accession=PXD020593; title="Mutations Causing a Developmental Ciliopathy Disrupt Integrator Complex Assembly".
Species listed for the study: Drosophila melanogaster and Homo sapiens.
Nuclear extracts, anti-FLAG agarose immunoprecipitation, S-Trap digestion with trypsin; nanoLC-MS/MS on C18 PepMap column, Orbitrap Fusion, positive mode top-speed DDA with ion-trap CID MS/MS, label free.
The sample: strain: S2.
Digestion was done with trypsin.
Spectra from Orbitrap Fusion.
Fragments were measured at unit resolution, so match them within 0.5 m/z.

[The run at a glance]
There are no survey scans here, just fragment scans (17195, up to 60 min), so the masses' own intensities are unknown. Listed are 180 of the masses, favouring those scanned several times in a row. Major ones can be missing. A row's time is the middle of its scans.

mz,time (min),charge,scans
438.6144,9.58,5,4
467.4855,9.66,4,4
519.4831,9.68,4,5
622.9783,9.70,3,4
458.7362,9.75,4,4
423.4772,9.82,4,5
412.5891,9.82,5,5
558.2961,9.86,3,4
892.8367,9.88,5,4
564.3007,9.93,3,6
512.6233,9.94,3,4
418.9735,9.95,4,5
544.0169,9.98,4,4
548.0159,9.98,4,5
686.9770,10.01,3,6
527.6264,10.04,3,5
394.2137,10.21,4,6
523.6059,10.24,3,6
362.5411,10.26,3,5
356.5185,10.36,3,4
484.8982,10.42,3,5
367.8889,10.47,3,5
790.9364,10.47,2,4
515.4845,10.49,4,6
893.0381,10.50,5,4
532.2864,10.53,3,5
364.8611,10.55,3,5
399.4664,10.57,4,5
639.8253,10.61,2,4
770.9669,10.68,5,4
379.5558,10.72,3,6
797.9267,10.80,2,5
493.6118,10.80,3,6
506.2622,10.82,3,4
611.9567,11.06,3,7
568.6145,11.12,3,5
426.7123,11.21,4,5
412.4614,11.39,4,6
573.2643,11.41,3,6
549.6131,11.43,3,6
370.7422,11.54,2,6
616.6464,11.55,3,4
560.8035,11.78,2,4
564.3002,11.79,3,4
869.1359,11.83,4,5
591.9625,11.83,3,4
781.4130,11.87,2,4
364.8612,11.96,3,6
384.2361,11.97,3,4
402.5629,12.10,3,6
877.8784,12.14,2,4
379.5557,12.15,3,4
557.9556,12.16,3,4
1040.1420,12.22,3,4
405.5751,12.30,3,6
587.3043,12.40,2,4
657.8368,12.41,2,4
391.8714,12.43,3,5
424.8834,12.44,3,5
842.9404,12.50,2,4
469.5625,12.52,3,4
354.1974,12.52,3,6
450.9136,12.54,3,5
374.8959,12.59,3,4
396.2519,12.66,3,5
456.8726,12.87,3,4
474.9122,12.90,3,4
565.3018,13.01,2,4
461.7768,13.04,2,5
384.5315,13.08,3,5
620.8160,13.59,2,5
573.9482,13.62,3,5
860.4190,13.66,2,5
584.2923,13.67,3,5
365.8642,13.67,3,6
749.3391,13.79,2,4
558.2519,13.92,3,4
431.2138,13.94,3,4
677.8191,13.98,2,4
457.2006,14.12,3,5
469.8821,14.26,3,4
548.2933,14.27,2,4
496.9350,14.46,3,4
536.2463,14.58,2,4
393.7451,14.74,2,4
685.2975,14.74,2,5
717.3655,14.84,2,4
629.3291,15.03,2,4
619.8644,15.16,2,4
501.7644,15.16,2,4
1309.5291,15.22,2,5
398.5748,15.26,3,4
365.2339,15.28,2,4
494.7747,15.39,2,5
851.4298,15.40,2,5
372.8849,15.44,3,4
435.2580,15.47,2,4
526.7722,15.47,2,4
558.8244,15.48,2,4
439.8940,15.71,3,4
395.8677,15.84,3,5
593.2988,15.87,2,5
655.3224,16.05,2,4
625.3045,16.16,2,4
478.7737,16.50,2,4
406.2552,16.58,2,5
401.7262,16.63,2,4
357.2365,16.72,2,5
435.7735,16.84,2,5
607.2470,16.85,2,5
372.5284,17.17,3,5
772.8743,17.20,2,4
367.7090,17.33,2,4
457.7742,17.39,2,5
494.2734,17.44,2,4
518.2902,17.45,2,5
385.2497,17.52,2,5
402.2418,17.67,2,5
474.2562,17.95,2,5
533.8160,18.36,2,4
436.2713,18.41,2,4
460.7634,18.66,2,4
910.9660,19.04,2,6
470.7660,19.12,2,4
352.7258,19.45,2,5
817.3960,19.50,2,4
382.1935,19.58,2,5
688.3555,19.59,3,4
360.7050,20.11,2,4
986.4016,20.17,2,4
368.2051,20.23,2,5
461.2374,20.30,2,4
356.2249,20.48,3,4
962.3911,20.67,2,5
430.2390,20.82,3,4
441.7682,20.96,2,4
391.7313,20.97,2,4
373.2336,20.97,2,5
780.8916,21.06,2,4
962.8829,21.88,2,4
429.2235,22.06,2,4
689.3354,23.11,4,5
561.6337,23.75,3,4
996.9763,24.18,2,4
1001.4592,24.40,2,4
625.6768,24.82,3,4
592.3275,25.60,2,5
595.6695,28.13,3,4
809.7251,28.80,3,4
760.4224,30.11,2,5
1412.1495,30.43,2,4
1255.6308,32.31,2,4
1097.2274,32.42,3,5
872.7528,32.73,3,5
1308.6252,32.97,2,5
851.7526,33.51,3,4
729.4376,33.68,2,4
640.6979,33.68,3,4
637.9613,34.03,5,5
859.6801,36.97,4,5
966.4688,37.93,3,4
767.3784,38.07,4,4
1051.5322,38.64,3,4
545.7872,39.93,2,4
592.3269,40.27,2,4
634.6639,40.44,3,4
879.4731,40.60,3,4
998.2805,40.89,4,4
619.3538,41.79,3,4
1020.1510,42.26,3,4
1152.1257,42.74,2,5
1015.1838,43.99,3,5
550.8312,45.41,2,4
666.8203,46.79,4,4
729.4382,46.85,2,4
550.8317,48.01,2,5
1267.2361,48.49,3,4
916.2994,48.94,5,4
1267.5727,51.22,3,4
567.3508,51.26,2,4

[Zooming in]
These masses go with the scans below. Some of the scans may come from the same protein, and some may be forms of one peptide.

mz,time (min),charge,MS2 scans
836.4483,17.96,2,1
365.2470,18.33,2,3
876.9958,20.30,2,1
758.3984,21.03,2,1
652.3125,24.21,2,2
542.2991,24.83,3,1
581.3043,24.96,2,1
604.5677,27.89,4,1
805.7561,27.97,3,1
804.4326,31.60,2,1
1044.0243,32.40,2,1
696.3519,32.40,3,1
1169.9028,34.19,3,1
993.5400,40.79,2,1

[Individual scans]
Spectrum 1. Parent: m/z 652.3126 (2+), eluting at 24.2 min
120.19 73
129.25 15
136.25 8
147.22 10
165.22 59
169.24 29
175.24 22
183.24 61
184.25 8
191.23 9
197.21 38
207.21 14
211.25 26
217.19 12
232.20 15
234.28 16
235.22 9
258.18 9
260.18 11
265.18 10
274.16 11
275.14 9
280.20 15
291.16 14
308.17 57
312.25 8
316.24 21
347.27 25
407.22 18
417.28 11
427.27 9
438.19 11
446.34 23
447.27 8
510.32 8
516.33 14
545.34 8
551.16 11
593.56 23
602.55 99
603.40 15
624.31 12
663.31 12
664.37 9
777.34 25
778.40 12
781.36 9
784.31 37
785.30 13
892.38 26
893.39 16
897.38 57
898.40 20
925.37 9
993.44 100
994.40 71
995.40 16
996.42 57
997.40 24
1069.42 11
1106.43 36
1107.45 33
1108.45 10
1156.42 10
Putative peptide: FC(cam)VIC(cam)NYLSK (confidence 99%)
Protein: Activator 1 subunit 5 (RfC3, Q9VKW3)
Explained peaks: 147.22 is y1, 234.28 is y2, 347.27 is y3, 510.32 is y4, 624.31 is y5, 784.31 is y6, 897.38 is y7, 996.42 is y8, 1156.42 is y9, 308.17 is b2, 407.22 is b3, 217.19 is y2-NH3, 777.34 is b6-NH3, 280.20 is a2, 136.25 is Imm-Y, 778.40 is b6-NH3 M+1, 785.30 is y6 M+1, 898.40 is y7 M+1, 997.40 is y8 M+1

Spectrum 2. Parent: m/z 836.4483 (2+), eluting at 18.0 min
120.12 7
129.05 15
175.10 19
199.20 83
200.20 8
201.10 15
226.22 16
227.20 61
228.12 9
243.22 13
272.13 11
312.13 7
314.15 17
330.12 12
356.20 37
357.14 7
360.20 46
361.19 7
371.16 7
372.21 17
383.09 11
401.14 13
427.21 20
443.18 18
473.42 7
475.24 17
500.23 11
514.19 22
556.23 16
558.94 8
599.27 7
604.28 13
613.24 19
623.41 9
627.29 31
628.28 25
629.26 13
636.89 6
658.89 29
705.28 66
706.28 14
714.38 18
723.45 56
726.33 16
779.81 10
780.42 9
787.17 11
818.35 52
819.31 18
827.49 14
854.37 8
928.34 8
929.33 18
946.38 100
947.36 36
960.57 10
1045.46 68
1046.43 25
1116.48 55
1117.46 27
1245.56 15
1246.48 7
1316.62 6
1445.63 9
Putative peptide: IIEAEAVQITEDGKR (confidence 99%)
Protein: Activator 1 subunit 5 (RfC3, Q9VKW3)
Explained peaks: 175.10 is y1, 360.20 is y3, 475.24 is y4, 604.28 is y5, 705.28 is y6, 818.35 is y7, 946.38 is y8, 1045.46 is y9, 1116.48 is y10, 558.94 is y10²⁺, 1245.56 is y11, 623.41 is y11²⁺, 1316.62 is y12, 658.89 is y12²⁺, 1445.63 is y13, 723.45 is y13²⁺, 779.81 is y14²⁺, 227.20 is b2, 356.20 is b3, 427.21 is b4, 556.23 is b5, 627.29 is b6, 726.33 is b7, 854.37 is b8, 928.34 is y8-H2O, 929.33 is y8-NH3, 514.19 is y9-H2O²⁺, 714.38 is y13-H2O²⁺, 199.20 is a2, 599.27 is a6, 827.49 is p-H2O²⁺, 357.14 is b3 M+1, 361.19 is y3 M+1, 706.28 is y6 M+1, 819.31 is y7 M+1, 947.36 is y8 M+1, 1046.43 is y9 M+1, 1117.46 is y10 M+1, 1246.48 is y11 M+1

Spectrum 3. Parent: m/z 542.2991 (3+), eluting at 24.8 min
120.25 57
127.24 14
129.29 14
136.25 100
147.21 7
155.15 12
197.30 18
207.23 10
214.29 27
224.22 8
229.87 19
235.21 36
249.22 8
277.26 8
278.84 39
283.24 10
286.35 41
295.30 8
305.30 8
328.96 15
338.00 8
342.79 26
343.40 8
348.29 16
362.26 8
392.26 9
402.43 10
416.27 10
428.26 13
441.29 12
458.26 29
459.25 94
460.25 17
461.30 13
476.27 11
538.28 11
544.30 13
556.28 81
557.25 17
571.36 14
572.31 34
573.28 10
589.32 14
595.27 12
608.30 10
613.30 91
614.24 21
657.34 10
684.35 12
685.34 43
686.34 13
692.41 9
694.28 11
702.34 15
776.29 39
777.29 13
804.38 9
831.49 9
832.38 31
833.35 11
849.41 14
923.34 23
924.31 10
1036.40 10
Putative peptide: QLPHLLFYGPPGTGK (confidence 99%)
Protein: Activator 1 subunit 5 (RfC3, Q9VKW3)
Explained peaks: 147.21 is y1, 305.30 is y3, 362.26 is y4, 459.25 is y5, 556.28 is y6, 278.84 is y6²⁺, 613.30 is y7, 776.29 is y8, 923.34 is y9, 1036.40 is y10, 692.41 is y13²⁺, 476.27 is b4, 589.32 is b5, 295.30 is b5²⁺, 702.34 is b6, 849.41 is b7, 595.27 is y7-H2O, 224.22 is b2-H2O, 458.26 is b4-H2O, 684.35 is b6-H2O, 685.34 is b6-NH3, 416.27 is b7-H2O²⁺, 460.25 is y5 M+1, 557.25 is y6 M+1, 614.24 is y7 M+1, 686.34 is b6-NH3 M+1, 777.29 is y8 M+1, 924.31 is y9 M+1

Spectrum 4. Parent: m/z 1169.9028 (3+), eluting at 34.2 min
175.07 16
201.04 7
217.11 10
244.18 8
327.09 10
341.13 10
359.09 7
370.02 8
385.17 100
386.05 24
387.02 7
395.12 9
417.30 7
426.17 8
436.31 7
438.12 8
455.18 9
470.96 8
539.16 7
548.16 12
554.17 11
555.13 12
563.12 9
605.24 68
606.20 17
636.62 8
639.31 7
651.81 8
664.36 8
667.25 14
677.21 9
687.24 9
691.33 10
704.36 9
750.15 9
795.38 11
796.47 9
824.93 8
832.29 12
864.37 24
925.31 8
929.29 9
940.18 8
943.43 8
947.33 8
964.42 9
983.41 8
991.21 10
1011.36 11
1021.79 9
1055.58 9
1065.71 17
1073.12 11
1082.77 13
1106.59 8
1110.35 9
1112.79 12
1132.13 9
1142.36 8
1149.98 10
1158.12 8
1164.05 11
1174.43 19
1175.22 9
Putative peptide: KVLNVLQSTVM(ox)AFDTVNEDNVYM(ox)C(cam)VGYPLR (confidence 99%)
Protein: Activator 1 subunit 5 (RfC3, Q9VKW3)
Explained peaks: 175.07 is y1, 385.17 is y3, 548.16 is y4, 605.24 is y5, 704.36 is y6, 864.37 is y7, 1011.36 is y8, 1174.43 is y9, 341.13 is b3, 455.18 is b4, 554.17 is b5, 667.25 is b6, 795.38 is b7, 983.41 is b9, 832.29 is b15²⁺, 687.24 is y6-NH3, 964.42 is y16-H2O²⁺, 438.12 is b4-NH3, 639.31 is a6, 1164.05 is p-H2O³⁺, 386.05 is y3 M+1, 606.20 is y5 M+1

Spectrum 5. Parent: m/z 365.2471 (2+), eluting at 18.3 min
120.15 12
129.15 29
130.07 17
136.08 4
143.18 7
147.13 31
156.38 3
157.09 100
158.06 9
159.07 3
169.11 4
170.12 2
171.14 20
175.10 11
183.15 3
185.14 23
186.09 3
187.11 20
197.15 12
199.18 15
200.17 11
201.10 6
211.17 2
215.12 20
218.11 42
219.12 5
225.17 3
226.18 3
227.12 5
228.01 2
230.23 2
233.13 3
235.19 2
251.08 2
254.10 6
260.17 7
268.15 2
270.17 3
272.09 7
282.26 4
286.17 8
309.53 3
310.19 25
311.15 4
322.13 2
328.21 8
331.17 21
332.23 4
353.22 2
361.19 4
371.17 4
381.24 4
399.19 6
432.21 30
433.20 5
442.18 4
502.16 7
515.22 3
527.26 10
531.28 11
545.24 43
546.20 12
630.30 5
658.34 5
Putative peptide: ALLTLAK (confidence 95%)
Protein: Activator 1 subunit 5 (RfC3, Q9VKW3)
Explained peaks: 147.13 is y1, 218.11 is y2, 331.17 is y3, 432.21 is y4, 545.24 is y5, 658.34 is y6, 185.14 is b2, 399.19 is b4, 129.15 is y1-H2O, 381.24 is b4-H2O, 157.09 is a2, 270.17 is a3, 433.20 is y4 M+1, 546.20 is y5 M+1

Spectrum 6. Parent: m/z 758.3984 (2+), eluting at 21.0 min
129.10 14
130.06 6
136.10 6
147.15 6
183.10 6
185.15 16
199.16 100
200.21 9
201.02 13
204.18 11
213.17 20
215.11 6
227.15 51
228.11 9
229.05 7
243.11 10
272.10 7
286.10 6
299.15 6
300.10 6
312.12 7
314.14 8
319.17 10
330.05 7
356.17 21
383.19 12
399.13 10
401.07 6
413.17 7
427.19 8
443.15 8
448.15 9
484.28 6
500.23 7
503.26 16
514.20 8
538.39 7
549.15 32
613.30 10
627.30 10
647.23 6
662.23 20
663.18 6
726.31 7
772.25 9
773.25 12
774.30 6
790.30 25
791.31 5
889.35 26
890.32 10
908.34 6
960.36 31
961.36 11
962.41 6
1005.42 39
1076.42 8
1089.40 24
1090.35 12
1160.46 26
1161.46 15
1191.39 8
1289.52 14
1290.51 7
Compared with scan 2, this peptide measures about 156.10 Da lighter. Shared peaks include scan 2's b2, b3, b4, b6 and b7. Shifted by that mass: scan 2's y3 to 204.18 (y2 here), y4 to 319.17 (y3 here), y5 to 448.15 (y4 here), y6 to 549.15 (y5 here), y7 to 662.23 (y6 here).
Putative peptide: IIEAEAVQITEDGK (confidence 99%)
Protein: Activator 1 subunit 5 (RfC3, Q9VKW3)
Explained peaks: 147.15 is y1, 204.18 is y2, 319.17 is y3, 448.15 is y4, 549.15 is y5, 662.23 is y6, 790.30 is y7, 889.35 is y8, 960.36 is y9, 1089.40 is y10, 1160.46 is y11, 1289.52 is y12, 227.15 is b2, 356.17 is b3, 427.19 is b4, 627.30 is b6, 726.31 is b7, 129.10 is y1-H2O, 772.25 is y7-H2O, 773.25 is y7-NH3, 199.16 is a2, 399.13 is a4, 663.18 is y6 M+1, 774.30 is y7-NH3 M+1, 791.31 is y7 M+1, 890.32 is y8 M+1, 961.36 is y9 M+1, 1090.35 is y10 M+1, 1161.46 is y11 M+1, 1290.51 is y12 M+1

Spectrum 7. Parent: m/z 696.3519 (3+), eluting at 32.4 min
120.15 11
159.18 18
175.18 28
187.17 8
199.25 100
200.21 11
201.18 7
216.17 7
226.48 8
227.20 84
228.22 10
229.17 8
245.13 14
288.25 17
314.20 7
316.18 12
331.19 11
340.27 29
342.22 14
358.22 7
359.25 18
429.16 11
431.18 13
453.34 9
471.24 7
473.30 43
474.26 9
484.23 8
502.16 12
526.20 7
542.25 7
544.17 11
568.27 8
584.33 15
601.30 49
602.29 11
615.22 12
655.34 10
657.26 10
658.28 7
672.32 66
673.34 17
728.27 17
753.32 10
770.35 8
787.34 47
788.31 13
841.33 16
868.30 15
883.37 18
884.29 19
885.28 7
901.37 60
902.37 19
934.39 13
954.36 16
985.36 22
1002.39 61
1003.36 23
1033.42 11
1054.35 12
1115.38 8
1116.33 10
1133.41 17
Putative peptide: LIILDEADAMTNDAQNALR (confidence 99%)
Protein: Activator 1 subunit 5 (RfC3, Q9VKW3)
Explained peaks: 175.18 is y1, 288.25 is y2, 359.25 is y3, 473.30 is y4, 601.30 is y5, 672.32 is y6, 787.34 is y7, 901.37 is y8, 1002.39 is y9, 502.16 is y9²⁺, 1133.41 is y10, 227.20 is b2, 340.27 is b3, 453.34 is b4, 568.27 is b5, 954.36 is b9, 342.22 is y3-NH3, 584.33 is y5-NH3, 655.34 is y6-NH3, 770.35 is y7-NH3, 884.29 is y8-NH3, 1115.38 is y10-H2O, 199.25 is a2, 883.37 is b8 or y8-H2O, 474.26 is y4 M+1, 602.29 is y5 M+1, 673.34 is y6 M+1, 788.31 is y7 M+1, 885.28 is y8-NH3 M+1, 902.37 is y8 M+1, 1003.36 is y9 M+1

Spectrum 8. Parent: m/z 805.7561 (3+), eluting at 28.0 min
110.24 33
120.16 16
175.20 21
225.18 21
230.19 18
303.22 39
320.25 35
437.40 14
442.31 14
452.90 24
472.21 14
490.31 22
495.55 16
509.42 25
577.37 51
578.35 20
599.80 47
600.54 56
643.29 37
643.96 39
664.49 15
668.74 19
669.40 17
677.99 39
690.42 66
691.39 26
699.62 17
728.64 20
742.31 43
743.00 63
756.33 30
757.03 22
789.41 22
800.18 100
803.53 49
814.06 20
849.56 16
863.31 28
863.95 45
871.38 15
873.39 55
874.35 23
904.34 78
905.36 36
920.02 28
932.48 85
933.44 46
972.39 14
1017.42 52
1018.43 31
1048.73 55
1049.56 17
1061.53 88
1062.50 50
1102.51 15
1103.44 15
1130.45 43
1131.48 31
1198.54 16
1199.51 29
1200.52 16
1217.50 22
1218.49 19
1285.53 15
Putative peptide: YRPSGLDDLISHEEIISTITR (confidence 99%)
Protein: Activator 1 subunit 5 (RfC3, Q9VKW3)
Explained peaks: 175.20 is y1, 490.31 is y4, 577.37 is y5, 690.42 is y6, 803.53 is y7, 932.48 is y8, 1061.53 is y9, 1198.54 is y10, 599.80 is y10²⁺, 1285.53 is y11, 643.29 is y11²⁺, 756.33 is y13²⁺, 814.06 is y14²⁺, 871.38 is y15²⁺, 1048.73 is y19²⁺, 320.25 is b2, 789.41 is b7, 904.34 is b8, 452.90 is b8²⁺, 1017.42 is b9, 509.42 is b9²⁺, 1130.45 is b10, 1217.50 is b11, 677.99 is b12²⁺, 742.31 is b13²⁺, 495.55 is b13³⁺, 863.31 is b15²⁺, 920.02 is b16²⁺, 472.21 is y4-H2O, 1199.51 is b11-H2O, 668.74 is b12-H2O²⁺, 699.62 is y19³⁺ or y12²⁺, 110.24 is Imm-H, 578.35 is y5 M+1, 691.39 is y6 M+1, 905.36 is b8 M+1, 933.44 is y8 M+1, 1018.43 is b9 M+1, 1062.50 is y9 M+1, 1131.48 is b10 M+1, 1200.52 is b11-H2O M+1, 1218.49 is b11 M+1

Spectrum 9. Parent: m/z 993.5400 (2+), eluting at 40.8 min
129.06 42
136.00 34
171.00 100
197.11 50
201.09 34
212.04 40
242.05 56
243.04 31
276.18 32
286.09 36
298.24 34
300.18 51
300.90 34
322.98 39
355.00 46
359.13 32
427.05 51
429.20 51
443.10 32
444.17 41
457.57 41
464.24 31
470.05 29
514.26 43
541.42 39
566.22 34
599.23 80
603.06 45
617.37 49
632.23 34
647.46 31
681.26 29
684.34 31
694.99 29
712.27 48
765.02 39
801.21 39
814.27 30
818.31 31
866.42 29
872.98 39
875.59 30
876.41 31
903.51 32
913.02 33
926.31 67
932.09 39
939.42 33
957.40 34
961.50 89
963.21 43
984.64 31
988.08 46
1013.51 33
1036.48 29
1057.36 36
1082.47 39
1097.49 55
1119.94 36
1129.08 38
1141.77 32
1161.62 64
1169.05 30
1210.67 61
Putative peptide: GLALEDIITELHLFVM(ox)R (confidence 99%)
Protein: Activator 1 subunit 5 (RfC3, Q9VKW3)
Explained peaks: 681.26 is y5, 818.31 is y6, 1161.62 is y9, 872.98 is y14²⁺, 171.00 is b2, 242.05 is b3, 355.00 is b4, 599.23 is b6, 712.27 is b7, 984.64 is p-H2O²⁺

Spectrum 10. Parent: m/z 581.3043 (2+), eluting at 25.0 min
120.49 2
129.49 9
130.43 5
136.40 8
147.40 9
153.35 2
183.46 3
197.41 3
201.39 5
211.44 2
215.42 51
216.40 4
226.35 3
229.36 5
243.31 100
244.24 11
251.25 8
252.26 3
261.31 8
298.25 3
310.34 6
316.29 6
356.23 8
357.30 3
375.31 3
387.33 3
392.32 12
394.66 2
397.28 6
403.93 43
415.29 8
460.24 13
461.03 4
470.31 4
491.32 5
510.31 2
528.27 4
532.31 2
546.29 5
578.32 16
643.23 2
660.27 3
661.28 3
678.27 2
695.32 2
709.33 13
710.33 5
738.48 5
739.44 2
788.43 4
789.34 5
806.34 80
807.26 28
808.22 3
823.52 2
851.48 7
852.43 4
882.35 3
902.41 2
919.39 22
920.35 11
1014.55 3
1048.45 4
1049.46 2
Putative peptide: LELPMSVMNK (confidence 99%)
Protein: Activator 1 subunit 5 (RfC3, Q9VKW3)
Explained peaks: 147.40 is y1, 261.31 is y2, 392.32 is y3, 491.32 is y4, 578.32 is y5, 709.33 is y6, 806.34 is y7, 403.93 is y7²⁺, 919.39 is y8, 460.24 is y8²⁺, 1048.45 is y9, 356.23 is b3, 788.43 is y7-H2O, 789.34 is y7-NH3, 902.41 is y8-NH3, 215.42 is a2, 243.31 is b2 or y2-H2O, 357.30 is b3 M+1, 710.33 is y6 M+1, 807.26 is y7 M+1, 920.35 is y8 M+1, 1049.46 is y9 M+1

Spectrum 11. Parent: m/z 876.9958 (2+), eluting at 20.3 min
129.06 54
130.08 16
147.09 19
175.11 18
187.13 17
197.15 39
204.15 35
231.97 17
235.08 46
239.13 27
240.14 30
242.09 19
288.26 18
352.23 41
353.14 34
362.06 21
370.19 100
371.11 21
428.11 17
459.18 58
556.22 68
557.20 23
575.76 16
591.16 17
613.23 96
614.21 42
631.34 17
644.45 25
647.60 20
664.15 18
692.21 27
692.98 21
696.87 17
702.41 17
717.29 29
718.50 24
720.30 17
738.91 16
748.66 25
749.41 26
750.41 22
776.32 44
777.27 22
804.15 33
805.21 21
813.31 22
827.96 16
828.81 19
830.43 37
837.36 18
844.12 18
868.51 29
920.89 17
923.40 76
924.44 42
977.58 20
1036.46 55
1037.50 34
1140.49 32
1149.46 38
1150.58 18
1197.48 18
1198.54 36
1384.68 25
Relative to scan 3, this peptide measures about 128.10 Da heavier. The peaks in common include scan 3's y4, y5, y6, y7, y8, y9, y10 and y13²⁺. Shifted by that mass: that scan's b5 to 717.29 (b6 here), b6 to 830.43 (b7 here), b7 to 977.58 (b8 here).
Putative peptide: KQLPHLLFYGPPGTGK (confidence 99%)
Protein: Activator 1 subunit 5 (RfC3, Q9VKW3)
Explained peaks: 147.09 is y1, 204.15 is y2, 362.06 is y4, 459.18 is y5, 556.22 is y6, 613.23 is y7, 776.32 is y8, 923.40 is y9, 1036.46 is y10, 1149.46 is y11, 575.76 is y11²⁺, 692.21 is y13²⁺, 370.19 is b3, 717.29 is b6, 830.43 is b7, 977.58 is b8, 1140.49 is b9, 1197.48 is b10, 129.06 is y1-H2O, 239.13 is b2-H2O, 240.14 is b2-NH3, 352.23 is b3-H2O, 804.15 is b15²⁺ or y15-H2O²⁺, 813.31 is b7-NH3 or y15²⁺, 371.11 is b3 M+1, 557.20 is y6 M+1, 614.21 is y7 M+1, 777.27 is y8 M+1, 924.44 is y9 M+1, 1037.50 is y10 M+1, 1150.58 is y11 M+1

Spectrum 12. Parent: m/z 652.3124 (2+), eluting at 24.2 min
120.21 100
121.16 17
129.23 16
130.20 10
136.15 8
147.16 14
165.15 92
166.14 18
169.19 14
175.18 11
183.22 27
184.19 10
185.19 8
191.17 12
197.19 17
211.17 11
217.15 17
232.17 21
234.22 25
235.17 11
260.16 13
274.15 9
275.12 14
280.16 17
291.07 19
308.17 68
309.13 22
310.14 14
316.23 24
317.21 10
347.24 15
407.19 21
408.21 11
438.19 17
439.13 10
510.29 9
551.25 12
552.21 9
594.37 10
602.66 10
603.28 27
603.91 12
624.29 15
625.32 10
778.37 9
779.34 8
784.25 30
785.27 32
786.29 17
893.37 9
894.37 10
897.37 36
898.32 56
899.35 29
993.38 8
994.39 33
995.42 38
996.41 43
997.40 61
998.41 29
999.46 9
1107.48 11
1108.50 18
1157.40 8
Same precursor as scan 1 and at about the same time. Recurring here: that scan's y1, y2, y3, y4, y5, y6, y7 and y8.
Putative peptide: FC(cam)VIC(cam)NYLSK (confidence 99%)
Protein: Activator 1 subunit 5 (RfC3, Q9VKW3)
Explained peaks: 147.16 is y1, 234.22 is y2, 347.24 is y3, 510.29 is y4, 624.29 is y5, 784.25 is y6, 897.37 is y7, 996.41 is y8, 308.17 is b2, 407.19 is b3, 1157.40 is b9, 217.15 is y2-NH3, 280.16 is a2, 136.15 is Imm-Y

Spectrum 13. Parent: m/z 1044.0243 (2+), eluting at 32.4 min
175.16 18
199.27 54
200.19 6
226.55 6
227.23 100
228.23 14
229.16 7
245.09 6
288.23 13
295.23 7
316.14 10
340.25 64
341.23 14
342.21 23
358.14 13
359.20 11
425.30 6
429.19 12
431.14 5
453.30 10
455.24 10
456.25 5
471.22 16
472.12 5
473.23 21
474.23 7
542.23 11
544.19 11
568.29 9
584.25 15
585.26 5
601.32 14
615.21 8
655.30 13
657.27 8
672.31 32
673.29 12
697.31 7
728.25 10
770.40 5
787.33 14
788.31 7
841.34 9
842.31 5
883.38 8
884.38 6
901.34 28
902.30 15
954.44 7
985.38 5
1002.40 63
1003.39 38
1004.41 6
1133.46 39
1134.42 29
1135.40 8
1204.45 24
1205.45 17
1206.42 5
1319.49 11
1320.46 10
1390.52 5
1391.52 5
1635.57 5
Same neutral mass as scan 7, in a different charge state and at about the same time. Shared peaks include scan 7's y3, y4, y5, y6, y7, y8, y9 and y10.
Putative peptide: LIILDEADAMTNDAQNALR (confidence 99%)
Protein: Activator 1 subunit 5 (RfC3, Q9VKW3)
Explained peaks: 175.16 is y1, 288.23 is y2, 359.20 is y3, 473.23 is y4, 601.32 is y5, 672.31 is y6, 787.33 is y7, 901.34 is y8, 1002.40 is y9, 1133.46 is y10, 1204.45 is y11, 1319.49 is y12, 1390.52 is y13, 227.23 is b2, 340.25 is b3, 453.30 is b4, 568.29 is b5, 697.31 is b6, 954.44 is b9, 342.21 is y3-NH3, 455.24 is y4-H2O, 584.25 is y5-NH3, 655.30 is y6-NH3, 770.40 is y7-NH3, 985.38 is y9-NH3, 199.27 is a2, 425.30 is a4, 474.23 is y4 M+1, 585.26 is y5-NH3 M+1, 673.29 is y6 M+1, 788.31 is y7 M+1, 902.30 is y8 M+1, 1003.39 is y9 M+1, 1134.42 is y10 M+1, 1205.45 is y11 M+1, 1320.46 is y12 M+1, 1391.52 is y13 M+1

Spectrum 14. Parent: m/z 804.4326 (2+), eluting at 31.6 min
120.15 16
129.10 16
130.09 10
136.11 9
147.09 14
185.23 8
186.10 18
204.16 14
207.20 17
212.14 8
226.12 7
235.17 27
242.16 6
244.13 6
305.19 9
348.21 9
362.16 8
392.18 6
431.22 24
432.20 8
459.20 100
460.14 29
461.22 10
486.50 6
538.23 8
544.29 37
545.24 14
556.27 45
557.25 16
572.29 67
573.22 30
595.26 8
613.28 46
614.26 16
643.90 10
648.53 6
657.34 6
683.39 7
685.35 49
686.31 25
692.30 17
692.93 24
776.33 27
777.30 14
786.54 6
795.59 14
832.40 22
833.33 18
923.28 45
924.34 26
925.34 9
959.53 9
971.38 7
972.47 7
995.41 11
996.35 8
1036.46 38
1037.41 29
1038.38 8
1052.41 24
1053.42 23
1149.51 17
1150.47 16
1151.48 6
Against scan 3, the neutral mass is about 17.02 Da lighter. The peaks in common include scan 3's y1, y4, y6, y7, y8, y9, y10 and y13²⁺. Shifted by that mass: scan 3's b5 to 572.29, b6 to 685.35, b7 to 832.40.
Putative peptide: (pyro)-QLPHLLFYGPPGTGK (confidence 99%)
Protein: Activator 1 subunit 5 (RfC3, Q9VKW3)
Explained peaks: 147.09 is y1, 204.16 is y2, 362.16 is y4, 556.27 is y6, 613.28 is y7, 776.33 is y8, 923.28 is y9, 1036.46 is y10, 643.90 is y12²⁺, 692.30 is y13²⁺, 572.29 is b5, 685.35 is b6, 832.40 is b7, 995.41 is b8, 1052.41 is b9, 129.10 is y1-H2O, 186.10 is y2-H2O, 538.23 is y6-H2O, 595.26 is y7-H2O, 683.39 is y13-H2O²⁺, 207.20 is b2-H2O, 431.22 is a4, 544.29 is a5, 657.34 is a6, 305.19 is y3 or b3-NH3, 459.20 is y5 or b4, 1149.51 is b10 or y11, 795.59 is p-H2O²⁺, 120.15 is Imm-F, 136.11 is Imm-Y, 557.25 is y6 M+1, 573.22 is b5 M+1, 614.26 is y7 M+1, 686.31 is b6 M+1, 777.30 is y8 M+1, 924.34 is y9 M+1, 996.35 is b8 M+1, 1037.41 is y10 M+1

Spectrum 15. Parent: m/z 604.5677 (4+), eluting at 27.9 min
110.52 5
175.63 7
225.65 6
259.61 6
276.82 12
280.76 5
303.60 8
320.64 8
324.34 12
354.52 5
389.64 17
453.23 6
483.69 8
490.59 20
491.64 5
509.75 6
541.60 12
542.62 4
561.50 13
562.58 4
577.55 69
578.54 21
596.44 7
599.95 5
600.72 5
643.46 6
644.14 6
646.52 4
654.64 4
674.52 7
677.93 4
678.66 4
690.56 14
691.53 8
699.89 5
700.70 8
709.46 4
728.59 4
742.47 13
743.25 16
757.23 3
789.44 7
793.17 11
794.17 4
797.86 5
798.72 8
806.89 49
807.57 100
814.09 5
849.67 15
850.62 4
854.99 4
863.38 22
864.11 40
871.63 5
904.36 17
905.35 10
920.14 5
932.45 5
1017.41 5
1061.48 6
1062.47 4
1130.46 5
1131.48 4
The same neutral mass as scan 8, at another charge and at about the same time. Recurring here: that scan's b7, b13²⁺, y4, y5, y6, y14²⁺ and y15²⁺.
Putative peptide: YRPSGLDDLISHEEIISTITR (confidence 99%)
Protein: Activator 1 subunit 5 (RfC3, Q9VKW3)
Explained peaks: 389.64 is y3, 490.59 is y4, 577.55 is y5, 690.56 is y6, 814.09 is y14²⁺, 871.63 is y15²⁺, 561.50 is b5, 674.52 is b6, 789.44 is b7, 742.47 is b13²⁺, 806.89 is b14²⁺, 491.64 is y4 M+1, 562.58 is b5 M+1, 578.54 is y5 M+1, 691.53 is y6 M+1

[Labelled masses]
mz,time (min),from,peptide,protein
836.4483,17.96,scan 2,IIEAEAVQITEDGKR,RfC3
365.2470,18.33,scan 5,ALLTLAK,RfC3
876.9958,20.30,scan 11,KQLPHLLFYGPPGTGK,RfC3
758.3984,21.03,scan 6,IIEAEAVQITEDGK,RfC3
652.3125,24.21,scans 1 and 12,FC(cam)VIC(cam)NYLSK,RfC3
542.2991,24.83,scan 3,QLPHLLFYGPPGTGK,RfC3
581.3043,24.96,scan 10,LELPMSVMNK,RfC3
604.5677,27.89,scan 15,YRPSGLDDLISHEEIISTITR,RfC3
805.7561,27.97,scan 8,YRPSGLDDLISHEEIISTITR,RfC3
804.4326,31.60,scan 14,(pyro)-QLPHLLFYGPPGTGK,RfC3
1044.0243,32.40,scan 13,LIILDEADAMTNDAQNALR,RfC3
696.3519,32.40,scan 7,LIILDEADAMTNDAQNALR,RfC3
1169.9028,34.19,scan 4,KVLNVLQSTVM(ox)AFDTVNEDNVYM(ox)C(cam)VGYPLR,RfC3
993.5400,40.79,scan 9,GLALEDIITELHLFVM(ox)R,RfC3

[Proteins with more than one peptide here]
- Scans 1, 2, 3, 4, 5, 6, 7, 8, 9, 10, 11, 12, 13, 14 and 15: 11 peptides of Activator 1 subunit 5 (RfC3, Q9VKW3). These scans cover residues 17-37, 42-57, 112-130, 142-151, 180-201, 206-235 and 266-292 of its 332 residues.